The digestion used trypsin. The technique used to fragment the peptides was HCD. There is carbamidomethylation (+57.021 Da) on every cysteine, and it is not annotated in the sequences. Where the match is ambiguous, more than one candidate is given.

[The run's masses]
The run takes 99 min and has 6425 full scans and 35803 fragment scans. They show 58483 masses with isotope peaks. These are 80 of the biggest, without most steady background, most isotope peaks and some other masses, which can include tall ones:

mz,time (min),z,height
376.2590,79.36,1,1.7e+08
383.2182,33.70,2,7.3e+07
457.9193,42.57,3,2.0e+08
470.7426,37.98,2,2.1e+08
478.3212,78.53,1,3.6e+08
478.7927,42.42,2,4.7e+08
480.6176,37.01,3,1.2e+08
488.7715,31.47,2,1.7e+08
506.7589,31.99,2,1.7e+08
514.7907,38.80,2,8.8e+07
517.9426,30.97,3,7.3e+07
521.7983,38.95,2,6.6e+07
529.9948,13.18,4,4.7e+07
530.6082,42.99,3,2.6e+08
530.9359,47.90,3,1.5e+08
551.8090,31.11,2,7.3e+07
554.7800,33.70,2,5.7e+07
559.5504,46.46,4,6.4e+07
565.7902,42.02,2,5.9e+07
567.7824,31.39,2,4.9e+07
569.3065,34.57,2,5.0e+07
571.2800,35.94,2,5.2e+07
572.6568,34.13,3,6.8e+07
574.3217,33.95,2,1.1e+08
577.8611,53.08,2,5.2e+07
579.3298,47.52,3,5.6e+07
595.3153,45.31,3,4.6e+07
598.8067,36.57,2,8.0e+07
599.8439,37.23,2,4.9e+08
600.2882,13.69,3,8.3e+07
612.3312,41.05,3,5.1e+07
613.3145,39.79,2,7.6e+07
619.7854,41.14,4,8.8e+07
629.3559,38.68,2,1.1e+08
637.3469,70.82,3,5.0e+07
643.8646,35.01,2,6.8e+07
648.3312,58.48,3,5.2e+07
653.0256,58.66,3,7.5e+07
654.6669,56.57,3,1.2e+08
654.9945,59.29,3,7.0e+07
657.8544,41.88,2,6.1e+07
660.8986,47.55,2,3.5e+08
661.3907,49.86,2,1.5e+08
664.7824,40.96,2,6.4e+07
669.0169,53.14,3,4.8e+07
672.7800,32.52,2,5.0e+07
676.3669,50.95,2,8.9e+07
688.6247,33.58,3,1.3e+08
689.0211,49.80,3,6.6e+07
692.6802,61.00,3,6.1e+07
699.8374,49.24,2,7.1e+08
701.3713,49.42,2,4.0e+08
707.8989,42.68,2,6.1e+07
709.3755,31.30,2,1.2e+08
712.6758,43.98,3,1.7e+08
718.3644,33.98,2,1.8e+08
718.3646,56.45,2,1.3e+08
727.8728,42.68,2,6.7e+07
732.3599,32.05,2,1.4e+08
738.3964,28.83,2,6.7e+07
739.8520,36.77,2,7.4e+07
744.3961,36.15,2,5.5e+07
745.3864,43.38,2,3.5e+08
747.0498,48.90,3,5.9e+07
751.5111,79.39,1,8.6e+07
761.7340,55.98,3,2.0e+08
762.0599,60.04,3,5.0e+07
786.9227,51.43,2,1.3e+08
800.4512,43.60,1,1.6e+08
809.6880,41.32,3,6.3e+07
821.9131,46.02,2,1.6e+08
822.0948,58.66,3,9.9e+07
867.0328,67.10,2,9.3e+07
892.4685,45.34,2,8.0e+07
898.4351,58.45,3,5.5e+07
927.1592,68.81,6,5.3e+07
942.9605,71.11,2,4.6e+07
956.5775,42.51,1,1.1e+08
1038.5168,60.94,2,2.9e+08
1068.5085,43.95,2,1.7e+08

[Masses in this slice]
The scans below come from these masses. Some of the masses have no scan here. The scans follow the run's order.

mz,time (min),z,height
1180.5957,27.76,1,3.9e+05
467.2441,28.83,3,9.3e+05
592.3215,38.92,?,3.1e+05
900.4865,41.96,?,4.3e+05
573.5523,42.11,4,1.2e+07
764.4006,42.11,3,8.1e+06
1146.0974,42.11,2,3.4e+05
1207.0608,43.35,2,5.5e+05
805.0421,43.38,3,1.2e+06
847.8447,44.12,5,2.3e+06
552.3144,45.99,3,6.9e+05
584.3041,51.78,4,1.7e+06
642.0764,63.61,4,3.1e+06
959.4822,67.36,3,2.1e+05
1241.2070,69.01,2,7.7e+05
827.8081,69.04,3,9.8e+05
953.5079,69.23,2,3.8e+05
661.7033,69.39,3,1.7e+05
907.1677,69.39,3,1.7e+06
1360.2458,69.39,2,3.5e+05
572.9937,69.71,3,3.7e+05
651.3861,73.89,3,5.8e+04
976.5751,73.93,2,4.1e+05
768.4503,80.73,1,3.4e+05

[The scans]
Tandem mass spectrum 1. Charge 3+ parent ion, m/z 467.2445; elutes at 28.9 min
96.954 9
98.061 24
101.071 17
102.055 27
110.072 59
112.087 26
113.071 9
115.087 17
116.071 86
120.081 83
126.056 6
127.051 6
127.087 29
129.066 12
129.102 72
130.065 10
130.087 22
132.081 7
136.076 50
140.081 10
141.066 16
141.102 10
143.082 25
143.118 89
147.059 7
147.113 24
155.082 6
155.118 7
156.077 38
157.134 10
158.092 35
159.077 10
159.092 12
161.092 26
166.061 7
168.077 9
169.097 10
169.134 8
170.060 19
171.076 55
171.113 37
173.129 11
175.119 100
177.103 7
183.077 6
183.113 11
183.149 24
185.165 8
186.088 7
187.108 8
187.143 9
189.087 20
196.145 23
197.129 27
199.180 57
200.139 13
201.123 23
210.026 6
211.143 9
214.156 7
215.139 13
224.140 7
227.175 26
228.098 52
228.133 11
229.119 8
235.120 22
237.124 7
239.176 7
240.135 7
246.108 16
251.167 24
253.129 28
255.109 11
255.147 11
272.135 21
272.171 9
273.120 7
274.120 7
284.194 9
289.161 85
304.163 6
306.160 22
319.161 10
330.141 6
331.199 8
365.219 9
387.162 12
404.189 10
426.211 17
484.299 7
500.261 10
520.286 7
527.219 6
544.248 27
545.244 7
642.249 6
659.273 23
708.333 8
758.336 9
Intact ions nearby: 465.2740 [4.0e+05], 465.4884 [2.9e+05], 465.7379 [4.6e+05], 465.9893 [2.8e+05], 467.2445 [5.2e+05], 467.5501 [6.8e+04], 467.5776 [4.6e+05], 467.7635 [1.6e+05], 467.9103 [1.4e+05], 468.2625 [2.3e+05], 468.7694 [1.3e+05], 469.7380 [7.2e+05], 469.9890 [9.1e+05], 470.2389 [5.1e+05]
Peak labels: none
Best hit: unknown

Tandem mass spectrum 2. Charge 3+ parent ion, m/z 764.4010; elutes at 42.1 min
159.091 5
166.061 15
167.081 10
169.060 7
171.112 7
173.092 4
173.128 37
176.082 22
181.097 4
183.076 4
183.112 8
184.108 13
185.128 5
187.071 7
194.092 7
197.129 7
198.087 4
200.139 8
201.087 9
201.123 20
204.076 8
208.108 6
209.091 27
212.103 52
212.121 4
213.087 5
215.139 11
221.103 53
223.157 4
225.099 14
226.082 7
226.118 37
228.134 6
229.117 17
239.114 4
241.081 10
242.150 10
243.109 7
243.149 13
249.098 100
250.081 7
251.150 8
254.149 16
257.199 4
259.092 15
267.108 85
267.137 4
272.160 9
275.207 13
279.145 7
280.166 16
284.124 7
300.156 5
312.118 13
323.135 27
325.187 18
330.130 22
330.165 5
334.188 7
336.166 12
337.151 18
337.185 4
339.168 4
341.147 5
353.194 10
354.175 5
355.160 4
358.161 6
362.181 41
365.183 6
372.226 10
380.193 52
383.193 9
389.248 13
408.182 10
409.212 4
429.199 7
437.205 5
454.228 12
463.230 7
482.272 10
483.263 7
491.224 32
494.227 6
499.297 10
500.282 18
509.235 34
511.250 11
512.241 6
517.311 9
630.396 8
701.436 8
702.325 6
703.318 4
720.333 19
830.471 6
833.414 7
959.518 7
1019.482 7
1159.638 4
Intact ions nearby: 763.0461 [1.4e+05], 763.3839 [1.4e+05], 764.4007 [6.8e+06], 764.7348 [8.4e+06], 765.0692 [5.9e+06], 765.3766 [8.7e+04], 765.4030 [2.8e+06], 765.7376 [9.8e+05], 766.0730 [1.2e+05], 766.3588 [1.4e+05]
Peak labels: b2-H2O at 249.10, b2 at 267.11, b3 at 380.19, b3-H2O at 362.18, b4 at 509.24, b4-H2O at 491.22, int EPN-H2O at 323.14, int EEA at 330.13, b6 at 720.33, int PNL at 325.19, y4-NH3 at 500.28, int GLT-H2O at 254.15, y2 at 275.21, y3 at 389.25, int EEA-H2O at 312.12, int LEPN at 454.23, int PNLEG at 511.25, y3-NH3 at 372.23, y4-H2O at 499.30, y4 at 517.31, int GLT at 272.16, y5 at 630.40, y6 at 701.44, b9 at 1019.48, int VEEA at 429.20, b7 at 833.41, y8 at 959.52, y7 at 830.47, int VEE at 358.16, b6-H2O at 702.33, int EPN at 341.15, int TVE at 330.17, int LEG at 300.16, b6-NH3 at 703.32, y10 at 1159.64, y2-H2O at 257.20, a2 at 239.11
Best hit: EHLEPNLEGLTVEEAIQNKK
Est. probability: 0.99

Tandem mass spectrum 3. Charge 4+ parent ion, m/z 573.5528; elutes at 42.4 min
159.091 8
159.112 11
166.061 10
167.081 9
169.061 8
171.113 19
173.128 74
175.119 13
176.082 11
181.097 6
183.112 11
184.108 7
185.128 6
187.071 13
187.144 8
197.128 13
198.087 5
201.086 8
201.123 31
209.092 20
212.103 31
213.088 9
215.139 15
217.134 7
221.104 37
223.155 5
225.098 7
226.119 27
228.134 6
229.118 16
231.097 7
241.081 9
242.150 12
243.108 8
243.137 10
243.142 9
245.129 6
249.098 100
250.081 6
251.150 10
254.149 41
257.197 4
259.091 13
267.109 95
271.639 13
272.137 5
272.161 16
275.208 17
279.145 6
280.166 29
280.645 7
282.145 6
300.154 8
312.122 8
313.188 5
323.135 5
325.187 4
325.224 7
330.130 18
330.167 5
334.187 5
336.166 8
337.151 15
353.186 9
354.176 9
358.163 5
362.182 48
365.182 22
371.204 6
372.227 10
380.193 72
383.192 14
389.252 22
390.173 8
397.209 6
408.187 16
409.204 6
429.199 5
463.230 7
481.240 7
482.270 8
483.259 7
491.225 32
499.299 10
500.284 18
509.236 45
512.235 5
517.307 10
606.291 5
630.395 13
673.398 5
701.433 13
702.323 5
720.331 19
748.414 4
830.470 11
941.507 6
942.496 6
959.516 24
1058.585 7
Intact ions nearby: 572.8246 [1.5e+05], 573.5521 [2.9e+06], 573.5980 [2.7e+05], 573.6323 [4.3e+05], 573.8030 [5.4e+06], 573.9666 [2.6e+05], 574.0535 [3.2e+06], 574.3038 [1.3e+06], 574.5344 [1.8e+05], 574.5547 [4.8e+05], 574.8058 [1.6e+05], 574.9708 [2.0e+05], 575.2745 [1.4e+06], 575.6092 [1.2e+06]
Same neutral mass as scan 2, in a different charge state and at about the same time. The peaks in common include scan 2's b6, y2, y3, y4, y5, y6, y7 and y8.
Peak labels: b2-H2O at 249.10, b2 at 267.11, b3 at 380.19, b3-H2O at 362.18, b4 at 509.24, int GLT-H2O at 254.15, b4-H2O at 491.23, y8 at 959.52, y3 at 389.25, b6 at 720.33, int EEA at 330.13, y4-NH3 at 500.28, y2 at 275.21, int GLT at 272.16, y6 at 701.43, y5 at 630.40, y7 at 830.47, y3-NH3 at 372.23, y4-H2O at 499.30, y4 at 517.31, int EEA-H2O at 312.12, int LEG at 300.15, a4 at 481.24, y9 at 1058.59, int QNK at 371.20, y8-NH3 at 942.50, y8-H2O at 941.51, int LEG-H2O at 282.15, int AIQ at 313.19, int TVE at 330.17, b5 at 606.29, b6-H2O at 702.32, int VEEA at 429.20, int VEE at 358.16, y2-H2O at 257.20, int PNL at 325.19
Best hit: EHLEPNLEGLTVEEAIQNKK
Est. probability: 0.99

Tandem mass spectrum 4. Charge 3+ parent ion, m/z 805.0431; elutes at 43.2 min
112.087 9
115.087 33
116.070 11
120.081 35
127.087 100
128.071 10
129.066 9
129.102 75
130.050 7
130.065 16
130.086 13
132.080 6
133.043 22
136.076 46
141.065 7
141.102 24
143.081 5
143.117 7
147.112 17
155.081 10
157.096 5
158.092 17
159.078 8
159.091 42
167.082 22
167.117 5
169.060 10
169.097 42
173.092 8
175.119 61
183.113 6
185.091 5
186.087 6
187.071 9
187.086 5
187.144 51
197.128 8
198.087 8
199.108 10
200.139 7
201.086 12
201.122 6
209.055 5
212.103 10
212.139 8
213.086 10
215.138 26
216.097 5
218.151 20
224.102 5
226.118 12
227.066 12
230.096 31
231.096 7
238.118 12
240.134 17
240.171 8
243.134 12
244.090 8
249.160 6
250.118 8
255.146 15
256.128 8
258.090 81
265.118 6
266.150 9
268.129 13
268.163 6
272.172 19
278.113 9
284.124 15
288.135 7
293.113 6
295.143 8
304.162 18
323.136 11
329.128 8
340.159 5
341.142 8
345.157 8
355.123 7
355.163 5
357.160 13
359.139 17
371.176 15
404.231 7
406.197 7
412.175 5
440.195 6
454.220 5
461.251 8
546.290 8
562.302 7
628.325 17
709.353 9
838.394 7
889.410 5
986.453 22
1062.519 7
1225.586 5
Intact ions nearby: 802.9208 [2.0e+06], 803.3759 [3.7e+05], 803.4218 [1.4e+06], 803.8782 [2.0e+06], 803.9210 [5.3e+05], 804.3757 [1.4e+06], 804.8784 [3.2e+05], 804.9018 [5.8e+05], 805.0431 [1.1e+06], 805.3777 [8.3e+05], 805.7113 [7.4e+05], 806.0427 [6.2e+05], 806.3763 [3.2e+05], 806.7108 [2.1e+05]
Peak labels: y1 at 175.12, a2 at 187.14, b2 at 215.14, imm(C(cam)) at 133.04, y8 at 986.45, y2 at 272.17, y5 at 628.33, y1-NH3 at 158.09, y2-NH3 at 255.15, imm(R-NH3) at 112.09, b2-H2O at 197.13, y7 at 889.41, y11 at 1225.59
Best hit: TITPCISSPCAPAAPCTPCVPR
Est. probability: 0.85
Next best: something unlisted (prob. 0.15)

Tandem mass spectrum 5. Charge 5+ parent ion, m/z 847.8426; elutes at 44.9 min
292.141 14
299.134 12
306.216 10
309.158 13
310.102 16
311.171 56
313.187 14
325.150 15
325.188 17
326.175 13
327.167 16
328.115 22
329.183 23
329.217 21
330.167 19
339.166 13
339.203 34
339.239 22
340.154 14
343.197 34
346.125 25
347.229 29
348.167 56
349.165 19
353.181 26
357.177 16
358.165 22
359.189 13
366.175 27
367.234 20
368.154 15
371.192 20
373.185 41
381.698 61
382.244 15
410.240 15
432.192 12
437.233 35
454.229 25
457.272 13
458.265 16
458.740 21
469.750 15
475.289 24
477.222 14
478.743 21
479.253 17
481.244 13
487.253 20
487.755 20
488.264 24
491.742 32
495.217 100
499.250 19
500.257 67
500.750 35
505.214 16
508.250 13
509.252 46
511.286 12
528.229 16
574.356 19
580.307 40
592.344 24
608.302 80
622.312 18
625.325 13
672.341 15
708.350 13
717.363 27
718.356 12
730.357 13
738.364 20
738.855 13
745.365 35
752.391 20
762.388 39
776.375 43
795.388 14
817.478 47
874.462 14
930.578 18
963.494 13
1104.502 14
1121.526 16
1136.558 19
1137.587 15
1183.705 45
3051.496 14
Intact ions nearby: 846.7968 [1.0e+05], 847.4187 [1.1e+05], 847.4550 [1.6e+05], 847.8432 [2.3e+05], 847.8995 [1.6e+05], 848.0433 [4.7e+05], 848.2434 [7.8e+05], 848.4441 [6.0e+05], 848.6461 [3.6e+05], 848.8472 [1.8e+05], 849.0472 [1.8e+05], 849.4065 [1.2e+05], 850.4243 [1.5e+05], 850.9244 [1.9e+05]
Peak labels: b4 at 495.22, b5 at 608.30, b8-H2O++ at 500.26, b3-H2O at 348.17, int VQT-H2O at 311.17, y8 at 817.48, b8++ at 509.25, y12 at 1183.71, b6++ at 373.19, a5 at 580.31, b8-NH3++ at 500.75, b6 at 745.37, int GSVV at 343.20, y3 at 347.23, a6 at 717.36, b3 at 366.18, b11+++ at 454.23, int ETD at 346.13, y12++ at 592.34, y4 at 475.29, int VQT at 329.18, int ETD-H2O at 328.12, y3-H2O at 329.22, b7++ at 458.74, int PTAT at 371.19, b12++ at 738.36, int PGVI at 367.23, int TDL at 330.17, int PTATQ at 499.25, y5 at 574.36, y9 at 930.58, int SPTA at 357.18, y4-NH3 at 458.27, int KPGV at 382.24, b11-NH3++ at 672.34, y21-NH3++ at 1137.59, b16+++ at 625.33, y4-H2O at 457.27, int PGVIGS at 511.29
Best hit: HVEEIHK[Carbamyl]TIETDLSPTATQQQHVEEKPGVIGSVVQTVK
Est. probability: 0.20
Next best: HVEEIHKTIETDLSPTATQQQHVEEK[Carbamyl]PGVIGSVVQTVK (prob. 0.10); something unlisted (prob. 0.70)
Positional isomers that this scan does not fully resolve.

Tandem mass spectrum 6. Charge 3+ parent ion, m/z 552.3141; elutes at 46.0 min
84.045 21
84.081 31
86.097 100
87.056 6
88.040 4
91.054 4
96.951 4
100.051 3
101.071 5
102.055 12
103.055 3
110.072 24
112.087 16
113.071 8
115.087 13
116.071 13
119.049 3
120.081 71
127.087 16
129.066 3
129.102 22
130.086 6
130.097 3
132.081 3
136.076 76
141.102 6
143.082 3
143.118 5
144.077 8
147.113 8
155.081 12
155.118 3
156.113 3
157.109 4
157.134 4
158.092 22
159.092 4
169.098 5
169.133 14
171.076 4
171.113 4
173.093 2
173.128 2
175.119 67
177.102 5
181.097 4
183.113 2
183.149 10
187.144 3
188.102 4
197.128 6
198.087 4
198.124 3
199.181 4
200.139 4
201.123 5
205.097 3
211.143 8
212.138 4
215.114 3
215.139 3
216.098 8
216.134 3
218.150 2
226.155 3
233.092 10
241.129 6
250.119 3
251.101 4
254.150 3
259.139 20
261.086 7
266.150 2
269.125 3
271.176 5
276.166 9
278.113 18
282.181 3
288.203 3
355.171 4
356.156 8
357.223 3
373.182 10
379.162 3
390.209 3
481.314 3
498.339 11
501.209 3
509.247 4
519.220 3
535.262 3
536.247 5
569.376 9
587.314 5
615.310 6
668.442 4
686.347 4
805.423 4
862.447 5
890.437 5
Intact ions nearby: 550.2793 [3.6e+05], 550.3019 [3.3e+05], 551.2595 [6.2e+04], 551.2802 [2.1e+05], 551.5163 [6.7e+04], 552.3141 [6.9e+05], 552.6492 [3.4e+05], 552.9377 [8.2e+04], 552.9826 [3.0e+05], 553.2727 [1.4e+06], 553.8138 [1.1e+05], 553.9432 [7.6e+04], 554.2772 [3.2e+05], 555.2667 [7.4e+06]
Peak labels: imm(L/I) at 86.10, imm(F) at 120.08, y1 at 175.12, y1-NH3 at 158.09, imm(E-H2O) at 84.05, imm(R-NH3) at 112.09, imm(E) at 102.06, y4 at 498.34, int SRE at 373.18, y5 at 569.38, b5 at 615.31, y2-NH3 at 271.18, a5 at 587.31, b8 at 890.44, b2 at 201.12, a8 at 862.45, int SRE-H2O at 355.17, y6 at 668.44, y1-H2O at 157.11, b6 at 686.35, y4-NH3 at 481.31, int GPV at 254.15, int APL at 282.18, b3 at 357.22, y2 at 288.20, b2-H2O at 183.11, a2 at 173.13
Best hit: ISREEAFGPVAPLLR
Est. probability: 0.99

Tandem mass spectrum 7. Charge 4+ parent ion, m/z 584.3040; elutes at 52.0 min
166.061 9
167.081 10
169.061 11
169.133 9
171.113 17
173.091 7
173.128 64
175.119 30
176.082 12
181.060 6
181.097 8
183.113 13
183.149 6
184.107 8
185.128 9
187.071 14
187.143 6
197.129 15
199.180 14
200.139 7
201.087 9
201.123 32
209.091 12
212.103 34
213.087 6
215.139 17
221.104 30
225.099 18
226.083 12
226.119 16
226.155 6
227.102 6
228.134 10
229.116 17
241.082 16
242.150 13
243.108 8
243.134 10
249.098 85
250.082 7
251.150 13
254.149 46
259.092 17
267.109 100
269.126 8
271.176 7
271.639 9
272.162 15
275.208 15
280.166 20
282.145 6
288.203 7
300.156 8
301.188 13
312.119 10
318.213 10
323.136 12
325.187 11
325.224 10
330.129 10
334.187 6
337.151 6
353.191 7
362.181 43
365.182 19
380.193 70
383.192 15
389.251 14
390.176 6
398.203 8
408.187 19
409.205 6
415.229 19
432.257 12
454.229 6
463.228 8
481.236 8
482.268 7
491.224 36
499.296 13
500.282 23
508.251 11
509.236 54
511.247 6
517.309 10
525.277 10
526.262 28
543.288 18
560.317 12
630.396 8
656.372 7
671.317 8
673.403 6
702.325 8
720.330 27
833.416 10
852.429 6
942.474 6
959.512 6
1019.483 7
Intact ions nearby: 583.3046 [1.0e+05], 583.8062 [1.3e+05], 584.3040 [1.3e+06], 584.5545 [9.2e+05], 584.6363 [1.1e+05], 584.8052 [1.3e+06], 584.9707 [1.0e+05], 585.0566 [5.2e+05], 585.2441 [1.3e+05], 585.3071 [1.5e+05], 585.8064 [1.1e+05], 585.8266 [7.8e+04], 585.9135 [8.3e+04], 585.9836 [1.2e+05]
Compared with scan 3, this peptide measures about 43.00 Da heavier. Shared peaks include that scan's b2, b3, b4 and b6. Moved by the same mass: scan 3's y2 to 318.21, y3 to 432.26, y4 to 560.32, y5 to 673.40.
Peak labels: b2 at 267.11, b2-H2O at 249.10, b3 at 380.19, b4 at 509.24, int GLT-H2O at 254.15, b3-H2O at 362.18, b4-H2O at 491.22, b6 at 720.33, y3-NH3 at 415.23, y4-NH3 at 543.29, int GLT at 272.16, y2-NH3 at 301.19, y4 at 560.32, y3 at 432.26, int PNL at 325.19, int EEA at 330.13, b7 at 833.42, y2 at 318.21, int EEA-H2O at 312.12, b6-H2O at 702.33, int LEG at 300.16, y5-NH3 at 656.37, b9 at 1019.48, int LEPN at 454.23, int LEG-H2O at 282.15, y5 at 673.40
Best hit: EHLEPNLEGLTVEEAIQNK[Carbamyl]K
Est. probability: 0.70
Next best: EHLEPNLEGLTVEEAIQNKK[Carbamyl] (prob. 0.10); something unlisted (prob. 0.20)
Positional isomers that this scan does not fully resolve.

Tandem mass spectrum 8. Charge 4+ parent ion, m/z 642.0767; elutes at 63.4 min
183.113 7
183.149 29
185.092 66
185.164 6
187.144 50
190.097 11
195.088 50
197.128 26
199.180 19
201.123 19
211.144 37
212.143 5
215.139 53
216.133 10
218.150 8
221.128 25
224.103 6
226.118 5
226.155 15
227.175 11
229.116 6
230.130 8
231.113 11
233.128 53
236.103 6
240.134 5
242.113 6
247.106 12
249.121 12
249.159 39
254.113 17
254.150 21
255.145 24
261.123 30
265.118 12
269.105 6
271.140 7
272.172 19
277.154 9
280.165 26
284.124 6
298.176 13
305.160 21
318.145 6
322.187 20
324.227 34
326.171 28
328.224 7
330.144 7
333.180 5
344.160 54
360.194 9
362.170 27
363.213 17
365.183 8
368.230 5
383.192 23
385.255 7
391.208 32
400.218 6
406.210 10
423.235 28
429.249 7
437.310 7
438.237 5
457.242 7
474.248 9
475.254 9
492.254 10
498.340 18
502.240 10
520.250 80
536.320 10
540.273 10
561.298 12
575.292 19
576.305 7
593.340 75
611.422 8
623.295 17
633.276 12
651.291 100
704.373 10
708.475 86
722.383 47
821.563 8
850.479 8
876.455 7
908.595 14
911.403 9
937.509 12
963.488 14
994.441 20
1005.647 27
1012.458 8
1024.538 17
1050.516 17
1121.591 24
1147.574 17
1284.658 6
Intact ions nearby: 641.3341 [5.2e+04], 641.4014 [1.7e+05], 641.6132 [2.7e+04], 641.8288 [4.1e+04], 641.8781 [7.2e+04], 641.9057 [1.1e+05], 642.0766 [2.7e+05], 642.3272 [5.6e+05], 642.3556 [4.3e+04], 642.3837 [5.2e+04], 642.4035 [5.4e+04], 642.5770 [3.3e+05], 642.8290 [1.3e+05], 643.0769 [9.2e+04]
Peak labels: none
Best hit: not identified

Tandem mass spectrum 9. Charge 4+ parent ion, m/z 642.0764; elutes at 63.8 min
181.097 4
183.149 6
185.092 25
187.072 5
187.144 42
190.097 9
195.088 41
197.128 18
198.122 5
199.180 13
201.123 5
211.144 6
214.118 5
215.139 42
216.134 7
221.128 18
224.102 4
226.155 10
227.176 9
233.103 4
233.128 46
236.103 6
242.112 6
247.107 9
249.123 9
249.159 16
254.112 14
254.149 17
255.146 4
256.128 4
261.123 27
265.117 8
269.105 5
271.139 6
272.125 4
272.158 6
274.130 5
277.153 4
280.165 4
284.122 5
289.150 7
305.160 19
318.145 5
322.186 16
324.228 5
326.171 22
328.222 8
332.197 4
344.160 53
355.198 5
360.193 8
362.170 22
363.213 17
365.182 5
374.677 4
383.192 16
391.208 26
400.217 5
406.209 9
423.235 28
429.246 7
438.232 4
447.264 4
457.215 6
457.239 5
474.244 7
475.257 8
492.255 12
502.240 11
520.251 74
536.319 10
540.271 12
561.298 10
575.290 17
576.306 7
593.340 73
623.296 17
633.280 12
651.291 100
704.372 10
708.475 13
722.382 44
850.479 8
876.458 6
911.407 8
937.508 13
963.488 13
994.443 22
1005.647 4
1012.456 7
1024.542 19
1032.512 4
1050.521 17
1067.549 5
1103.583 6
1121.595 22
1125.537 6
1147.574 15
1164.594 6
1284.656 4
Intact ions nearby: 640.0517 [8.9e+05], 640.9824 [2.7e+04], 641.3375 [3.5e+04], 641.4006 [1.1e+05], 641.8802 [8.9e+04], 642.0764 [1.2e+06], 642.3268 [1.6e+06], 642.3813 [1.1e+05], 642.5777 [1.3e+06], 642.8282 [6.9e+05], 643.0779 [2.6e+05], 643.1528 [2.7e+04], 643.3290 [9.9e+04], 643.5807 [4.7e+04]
Peak labels: none
Best hit: none found

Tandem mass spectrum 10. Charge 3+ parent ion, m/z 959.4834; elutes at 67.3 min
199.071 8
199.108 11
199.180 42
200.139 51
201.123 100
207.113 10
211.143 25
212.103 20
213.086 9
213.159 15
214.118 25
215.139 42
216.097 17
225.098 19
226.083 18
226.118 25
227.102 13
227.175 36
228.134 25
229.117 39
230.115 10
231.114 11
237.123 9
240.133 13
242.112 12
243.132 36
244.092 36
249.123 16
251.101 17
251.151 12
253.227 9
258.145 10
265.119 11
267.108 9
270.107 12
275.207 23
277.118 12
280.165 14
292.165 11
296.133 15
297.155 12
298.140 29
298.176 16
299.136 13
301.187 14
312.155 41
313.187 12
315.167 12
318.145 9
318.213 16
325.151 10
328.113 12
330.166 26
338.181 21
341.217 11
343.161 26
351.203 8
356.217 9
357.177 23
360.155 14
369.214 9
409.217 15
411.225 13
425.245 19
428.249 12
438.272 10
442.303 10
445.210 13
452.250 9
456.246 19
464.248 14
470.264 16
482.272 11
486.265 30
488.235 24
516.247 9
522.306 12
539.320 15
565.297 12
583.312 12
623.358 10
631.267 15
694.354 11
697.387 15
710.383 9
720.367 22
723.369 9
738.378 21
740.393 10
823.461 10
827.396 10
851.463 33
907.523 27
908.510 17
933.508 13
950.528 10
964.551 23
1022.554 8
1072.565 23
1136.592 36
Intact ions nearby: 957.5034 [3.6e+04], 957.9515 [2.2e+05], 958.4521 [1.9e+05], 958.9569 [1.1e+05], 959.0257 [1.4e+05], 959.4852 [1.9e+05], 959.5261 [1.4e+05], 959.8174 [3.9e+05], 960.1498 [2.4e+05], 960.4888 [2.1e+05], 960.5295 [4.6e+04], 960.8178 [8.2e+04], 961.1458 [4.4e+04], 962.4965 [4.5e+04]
Peak labels: none
Best hit: not identified

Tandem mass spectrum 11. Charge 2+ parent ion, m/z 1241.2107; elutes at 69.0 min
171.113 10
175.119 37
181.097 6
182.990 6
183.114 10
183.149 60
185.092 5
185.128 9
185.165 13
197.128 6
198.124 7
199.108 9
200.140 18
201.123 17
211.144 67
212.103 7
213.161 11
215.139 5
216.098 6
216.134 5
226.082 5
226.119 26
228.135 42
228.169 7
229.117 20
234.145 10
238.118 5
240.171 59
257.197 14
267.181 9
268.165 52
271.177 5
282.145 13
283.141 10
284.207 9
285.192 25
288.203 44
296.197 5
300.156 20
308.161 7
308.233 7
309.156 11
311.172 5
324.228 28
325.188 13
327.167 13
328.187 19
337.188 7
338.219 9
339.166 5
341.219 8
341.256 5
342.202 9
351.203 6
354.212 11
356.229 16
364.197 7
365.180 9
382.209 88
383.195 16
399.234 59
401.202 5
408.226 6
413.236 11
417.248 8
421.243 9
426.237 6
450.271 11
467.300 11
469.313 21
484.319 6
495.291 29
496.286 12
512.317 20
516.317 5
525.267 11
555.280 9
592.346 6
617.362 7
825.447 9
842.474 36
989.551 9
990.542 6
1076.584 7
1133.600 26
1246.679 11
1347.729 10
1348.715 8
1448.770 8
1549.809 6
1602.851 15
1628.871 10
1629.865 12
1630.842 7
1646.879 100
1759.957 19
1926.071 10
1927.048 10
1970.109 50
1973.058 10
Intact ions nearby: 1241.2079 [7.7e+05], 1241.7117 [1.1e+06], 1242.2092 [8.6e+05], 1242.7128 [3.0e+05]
Peak labels: y15 at 1646.88, b3-NH3 at 382.21, int LP at 211.14, int LP-CO at 183.15, b3 at 399.23, b2-NH3 at 268.17, y18 at 1970.11, y2 at 288.20, int LN at 228.14, y1 at 175.12, y7 at 842.47, b4-NH3 at 495.29, int LPI at 324.23, y10 at 1133.60, int PQ at 226.12, b2 at 285.19, b4 at 512.32, int PTT at 300.16, int VE at 229.12, y16 at 1759.96, int LN-CO at 200.14, int TV at 201.12, a2 at 257.20, int PQT at 327.17, int NLP at 325.19, int PTT-H2O at 282.15, y15-NH3 at 1629.87, int PQT-H2O at 309.16, y11 at 1246.68, int TV-H2O at 183.11, y15-H2O at 1628.87, y12 at 1347.73, int IG at 171.11, int PT at 199.11, y7-NH3 at 825.45, int VEL at 342.20, b2-H2O at 267.18, y8 at 989.55, int PQTVE at 555.28, int LNL at 341.22, y13 at 1448.77, y3 at 417.25, y5 at 617.36, y9 at 1076.58, int PQ-CO at 198.12, int PQTV at 426.24, int TI-H2O at 197.13, int PT-H2O at 181.10, y14 at 1549.81, b5-NH3 at 592.35, int PTTT at 401.20, int TI at 215.14, y4 at 516.32, y2-NH3 at 271.18
Best hit: K[Carbamyl]LNLPILPTTTIGSFPQTVELR
Est. probability: 0.90

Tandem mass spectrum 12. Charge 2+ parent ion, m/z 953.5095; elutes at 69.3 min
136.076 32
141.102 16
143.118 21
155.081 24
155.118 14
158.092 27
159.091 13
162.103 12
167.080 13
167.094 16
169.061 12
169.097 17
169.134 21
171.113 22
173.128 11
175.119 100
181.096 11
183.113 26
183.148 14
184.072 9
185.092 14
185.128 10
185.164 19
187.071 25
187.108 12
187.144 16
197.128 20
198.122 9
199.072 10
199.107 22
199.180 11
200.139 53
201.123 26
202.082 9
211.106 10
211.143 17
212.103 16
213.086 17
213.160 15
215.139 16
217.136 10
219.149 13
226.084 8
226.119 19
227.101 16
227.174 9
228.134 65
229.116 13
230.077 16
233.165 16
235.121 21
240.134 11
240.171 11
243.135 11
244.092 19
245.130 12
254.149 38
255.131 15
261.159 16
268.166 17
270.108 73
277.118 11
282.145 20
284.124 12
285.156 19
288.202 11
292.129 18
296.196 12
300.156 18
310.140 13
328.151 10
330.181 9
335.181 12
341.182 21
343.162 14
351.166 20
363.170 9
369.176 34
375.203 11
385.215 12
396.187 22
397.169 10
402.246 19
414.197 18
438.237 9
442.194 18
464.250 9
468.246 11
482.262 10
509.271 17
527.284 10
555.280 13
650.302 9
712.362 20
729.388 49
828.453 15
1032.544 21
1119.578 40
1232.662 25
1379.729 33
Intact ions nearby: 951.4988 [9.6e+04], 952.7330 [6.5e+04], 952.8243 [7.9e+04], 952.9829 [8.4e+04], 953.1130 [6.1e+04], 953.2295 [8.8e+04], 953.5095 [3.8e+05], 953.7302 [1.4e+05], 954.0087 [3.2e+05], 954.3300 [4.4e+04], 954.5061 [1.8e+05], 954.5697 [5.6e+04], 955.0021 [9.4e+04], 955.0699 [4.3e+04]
Peak labels: y1 at 175.12, y6 at 729.39, y10 at 1119.58, y12 at 1379.73, y1-NH3 at 158.09, y11 at 1232.66, b2 at 187.07, b4-H2O at 396.19, y9 at 1032.54, y6-NH3 at 712.36, b3-H2O at 282.15, y3 at 402.25, int GIN at 285.16, b4 at 414.20, int PTEN at 442.19, b3 at 300.16, int SGF at 292.13, b5-H2O at 509.27, y7 at 828.45, int PTENL at 555.28, int PTE-H2O at 310.14, b2-H2O at 169.06, y3-NH3 at 385.22, y2 at 288.20, int NIF at 375.20, int PTE at 328.15, b4-NH3 at 397.17, b5 at 527.28
Best hit: EGINIFLSGFVPTENLR
Est. probability: 0.99

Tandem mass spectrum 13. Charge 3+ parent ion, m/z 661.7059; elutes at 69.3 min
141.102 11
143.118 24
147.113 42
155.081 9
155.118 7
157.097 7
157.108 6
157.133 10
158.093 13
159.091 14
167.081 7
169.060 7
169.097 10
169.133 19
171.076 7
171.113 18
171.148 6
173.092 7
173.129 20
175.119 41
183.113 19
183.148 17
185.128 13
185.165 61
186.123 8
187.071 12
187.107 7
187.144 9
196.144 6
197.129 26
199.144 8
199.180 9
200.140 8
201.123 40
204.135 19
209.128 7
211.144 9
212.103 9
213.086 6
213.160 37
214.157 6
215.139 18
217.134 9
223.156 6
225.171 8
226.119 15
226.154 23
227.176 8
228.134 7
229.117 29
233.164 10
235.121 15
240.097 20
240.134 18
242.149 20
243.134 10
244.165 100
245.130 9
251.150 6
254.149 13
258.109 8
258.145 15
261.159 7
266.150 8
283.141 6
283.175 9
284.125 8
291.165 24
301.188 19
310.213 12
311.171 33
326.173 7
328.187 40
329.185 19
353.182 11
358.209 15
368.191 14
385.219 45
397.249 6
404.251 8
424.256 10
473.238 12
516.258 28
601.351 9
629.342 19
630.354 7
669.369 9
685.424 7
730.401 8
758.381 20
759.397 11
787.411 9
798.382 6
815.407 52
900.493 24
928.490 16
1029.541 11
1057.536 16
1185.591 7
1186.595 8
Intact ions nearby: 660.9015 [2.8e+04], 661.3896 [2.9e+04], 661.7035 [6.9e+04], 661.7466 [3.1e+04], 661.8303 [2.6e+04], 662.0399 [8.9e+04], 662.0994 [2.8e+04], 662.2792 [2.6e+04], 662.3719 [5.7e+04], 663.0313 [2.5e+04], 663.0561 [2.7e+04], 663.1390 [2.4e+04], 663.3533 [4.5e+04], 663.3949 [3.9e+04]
Peak labels: y2 at 244.17, b7 at 815.41, b3 at 385.22, y1 at 147.11, b4 at 516.26, a8 at 900.49, y2-H2O at 226.15, b6 at 758.38, int IAG at 242.15, b5 at 629.34, int GLS-H2O at 240.13, b9 at 1057.54, b8 at 928.49, int GLS at 258.15, b3-NH3 at 368.19, a9 at 1029.54, y13-NH3++ at 669.37, a7 at 787.41, a5 at 601.35, b10 isotope at 1186.60, y7 at 685.42, b10 at 1185.59, b7-NH3 at 798.38
Best hit: RIDMIEGLEQIAGLSIPK
Est. probability: 0.99

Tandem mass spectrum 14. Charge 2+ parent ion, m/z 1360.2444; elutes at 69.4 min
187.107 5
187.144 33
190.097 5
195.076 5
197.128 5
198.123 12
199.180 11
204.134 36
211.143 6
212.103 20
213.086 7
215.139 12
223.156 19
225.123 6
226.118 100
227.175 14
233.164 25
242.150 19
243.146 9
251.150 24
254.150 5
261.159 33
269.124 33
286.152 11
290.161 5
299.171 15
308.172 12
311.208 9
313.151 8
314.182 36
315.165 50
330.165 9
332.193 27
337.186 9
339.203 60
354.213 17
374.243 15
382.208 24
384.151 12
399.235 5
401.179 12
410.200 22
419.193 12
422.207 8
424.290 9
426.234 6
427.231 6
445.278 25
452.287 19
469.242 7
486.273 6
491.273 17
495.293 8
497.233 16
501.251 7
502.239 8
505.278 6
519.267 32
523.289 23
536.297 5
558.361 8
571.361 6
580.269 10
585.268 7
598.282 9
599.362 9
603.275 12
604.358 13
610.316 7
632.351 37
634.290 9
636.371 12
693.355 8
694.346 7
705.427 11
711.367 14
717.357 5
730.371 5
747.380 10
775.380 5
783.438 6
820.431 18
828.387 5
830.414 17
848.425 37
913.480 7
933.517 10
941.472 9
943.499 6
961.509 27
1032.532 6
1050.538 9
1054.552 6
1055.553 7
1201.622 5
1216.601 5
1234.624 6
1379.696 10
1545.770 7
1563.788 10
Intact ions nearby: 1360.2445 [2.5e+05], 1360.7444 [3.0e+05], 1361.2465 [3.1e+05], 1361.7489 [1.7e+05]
Peak labels: int PQL at 339.20, y3-NH3 at 315.17, int PNGLHL at 632.35, b8 at 848.43, y3-H2O at 314.18, y2 at 204.13, int PNG at 269.12, a2 at 187.14, int PNGLH at 519.27, b9 at 961.51, y3 at 332.19, y4 at 445.28, int PNGL at 382.21, int PSPQL at 523.29, int PQLI at 452.29, a8 at 820.43, b8-H2O at 830.41, int LIF at 374.24, int IQG at 299.17, b7 at 711.37, b2 at 215.14, int PSPQLI at 636.37, int GLH at 308.17, int PSFS at 419.19, int PSFSPS at 603.28, int DPNG at 384.15, y6 at 705.43, b13 at 1379.70, b6-H2O at 580.27, a9 at 933.52, b15 at 1563.79, b3 at 330.17, b6 at 598.28, y5 at 558.36, b7-H2O at 693.36, int SPQ at 313.15, b7-NH3 at 694.35, b15-H2O at 1545.77, b9-H2O at 943.50, int SPQL at 426.23, b2-H2O at 197.13, b14-NH3++ at 730.37, y2-NH3 at 187.11
Best hit: TIDPNGLHLPSFSPSPQLIFIIQGK
Est. probability: 0.99

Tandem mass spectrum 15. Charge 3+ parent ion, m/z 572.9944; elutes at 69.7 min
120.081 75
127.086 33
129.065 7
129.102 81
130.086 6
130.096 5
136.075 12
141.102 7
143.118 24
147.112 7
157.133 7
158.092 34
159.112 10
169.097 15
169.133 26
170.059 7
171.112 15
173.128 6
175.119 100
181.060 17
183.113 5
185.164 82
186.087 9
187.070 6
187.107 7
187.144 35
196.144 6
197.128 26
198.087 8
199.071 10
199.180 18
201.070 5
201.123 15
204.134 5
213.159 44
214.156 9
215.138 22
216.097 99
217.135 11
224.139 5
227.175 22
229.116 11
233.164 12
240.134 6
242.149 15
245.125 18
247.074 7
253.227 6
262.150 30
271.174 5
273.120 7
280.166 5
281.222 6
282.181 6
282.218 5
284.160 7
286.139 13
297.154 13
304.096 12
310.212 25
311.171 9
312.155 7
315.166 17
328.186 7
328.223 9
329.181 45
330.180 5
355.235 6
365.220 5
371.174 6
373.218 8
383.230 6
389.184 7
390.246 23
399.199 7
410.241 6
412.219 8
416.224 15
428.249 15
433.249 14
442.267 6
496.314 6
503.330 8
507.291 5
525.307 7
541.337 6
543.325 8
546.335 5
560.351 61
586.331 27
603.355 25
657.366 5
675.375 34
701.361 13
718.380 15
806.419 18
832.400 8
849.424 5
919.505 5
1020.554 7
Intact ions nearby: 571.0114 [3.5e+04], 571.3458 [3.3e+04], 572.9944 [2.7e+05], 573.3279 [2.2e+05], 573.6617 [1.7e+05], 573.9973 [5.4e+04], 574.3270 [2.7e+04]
Peak labels: none
Best hit: unassigned

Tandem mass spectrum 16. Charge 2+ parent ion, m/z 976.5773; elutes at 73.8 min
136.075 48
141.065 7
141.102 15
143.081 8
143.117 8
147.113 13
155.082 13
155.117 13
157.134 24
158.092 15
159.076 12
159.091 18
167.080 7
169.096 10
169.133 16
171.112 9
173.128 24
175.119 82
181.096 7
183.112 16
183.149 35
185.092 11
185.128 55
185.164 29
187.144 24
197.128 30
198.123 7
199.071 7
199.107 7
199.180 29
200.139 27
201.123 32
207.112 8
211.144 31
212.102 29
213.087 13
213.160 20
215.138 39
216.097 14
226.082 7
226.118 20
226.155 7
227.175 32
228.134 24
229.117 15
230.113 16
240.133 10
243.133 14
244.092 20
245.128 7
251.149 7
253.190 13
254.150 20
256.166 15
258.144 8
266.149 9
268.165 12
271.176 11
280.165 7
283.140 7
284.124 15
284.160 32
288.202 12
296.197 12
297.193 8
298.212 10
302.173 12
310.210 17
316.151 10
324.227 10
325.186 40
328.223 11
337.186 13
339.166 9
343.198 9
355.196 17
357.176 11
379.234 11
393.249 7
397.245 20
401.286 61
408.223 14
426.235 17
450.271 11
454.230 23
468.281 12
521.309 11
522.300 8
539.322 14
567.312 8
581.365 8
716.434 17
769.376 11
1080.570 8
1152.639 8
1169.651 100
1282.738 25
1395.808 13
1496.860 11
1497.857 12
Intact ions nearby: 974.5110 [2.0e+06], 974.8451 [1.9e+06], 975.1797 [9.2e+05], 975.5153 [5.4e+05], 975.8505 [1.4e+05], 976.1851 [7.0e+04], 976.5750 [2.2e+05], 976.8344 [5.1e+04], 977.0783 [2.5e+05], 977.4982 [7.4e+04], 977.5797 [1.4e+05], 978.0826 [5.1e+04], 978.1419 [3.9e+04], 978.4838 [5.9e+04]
Peak labels: y10 at 1169.65, y1 at 175.12, y3 at 401.29, b2 at 185.13, b4-H2O at 325.19, int SLT-H2O at 284.16, int AAS-H2O at 212.10, y11 at 1282.74, a2 at 157.13, int PLNE at 454.23, int LTL-H2O at 310.21, y6 at 716.43, int AAS at 230.11, y1-NH3 at 158.09, b3 at 256.17, b6-H2O at 539.32, y12 at 1395.81, int SLT at 302.17, y2 at 288.20, y13 isotope at 1497.86, int LNE at 357.18, int LTL at 328.22, y2-NH3 at 271.18, y13 at 1496.86, int LSD at 316.15, int LLP at 324.23, int LNE-H2O at 339.17, b4 at 343.20, int PLNEL at 567.31
Best hit: LAASLTLLPLNELSDLIR
Est. probability: 0.99

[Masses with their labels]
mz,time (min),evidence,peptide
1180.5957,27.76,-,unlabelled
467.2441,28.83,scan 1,unlabelled
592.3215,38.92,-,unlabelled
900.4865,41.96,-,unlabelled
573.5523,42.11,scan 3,EHLEPNLEGLTVEEAIQNKK
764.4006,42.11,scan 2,EHLEPNLEGLTVEEAIQNKK
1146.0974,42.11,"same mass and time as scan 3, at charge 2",EHLEPNLEGLTVEEAIQNKK
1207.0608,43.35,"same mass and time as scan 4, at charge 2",TITPCISSPCAPAAPCTPCVPR
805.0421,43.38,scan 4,TITPCISSPCAPAAPCTPCVPR
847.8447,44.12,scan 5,HVEEIHK[Carbamyl]TIETDLSPTATQQQHVEEKPGVIGSVVQTVK (only a guess)
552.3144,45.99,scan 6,ISREEAFGPVAPLLR
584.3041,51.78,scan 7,EHLEPNLEGLTVEEAIQNK[Carbamyl]K (uncertain)
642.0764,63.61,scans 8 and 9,unlabelled
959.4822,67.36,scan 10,unlabelled
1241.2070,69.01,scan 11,K[Carbamyl]LNLPILPTTTIGSFPQTVELR
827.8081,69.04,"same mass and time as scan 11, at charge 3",K[Carbamyl]LNLPILPTTTIGSFPQTVELR
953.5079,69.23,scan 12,EGINIFLSGFVPTENLR
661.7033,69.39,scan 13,RIDMIEGLEQIAGLSIPK
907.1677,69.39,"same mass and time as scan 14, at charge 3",TIDPNGLHLPSFSPSPQLIFIIQGK
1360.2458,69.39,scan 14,TIDPNGLHLPSFSPSPQLIFIIQGK
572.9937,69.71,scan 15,unlabelled
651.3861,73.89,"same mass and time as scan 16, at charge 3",LAASLTLLPLNELSDLIR
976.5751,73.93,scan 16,LAASLTLLPLNELSDLIR
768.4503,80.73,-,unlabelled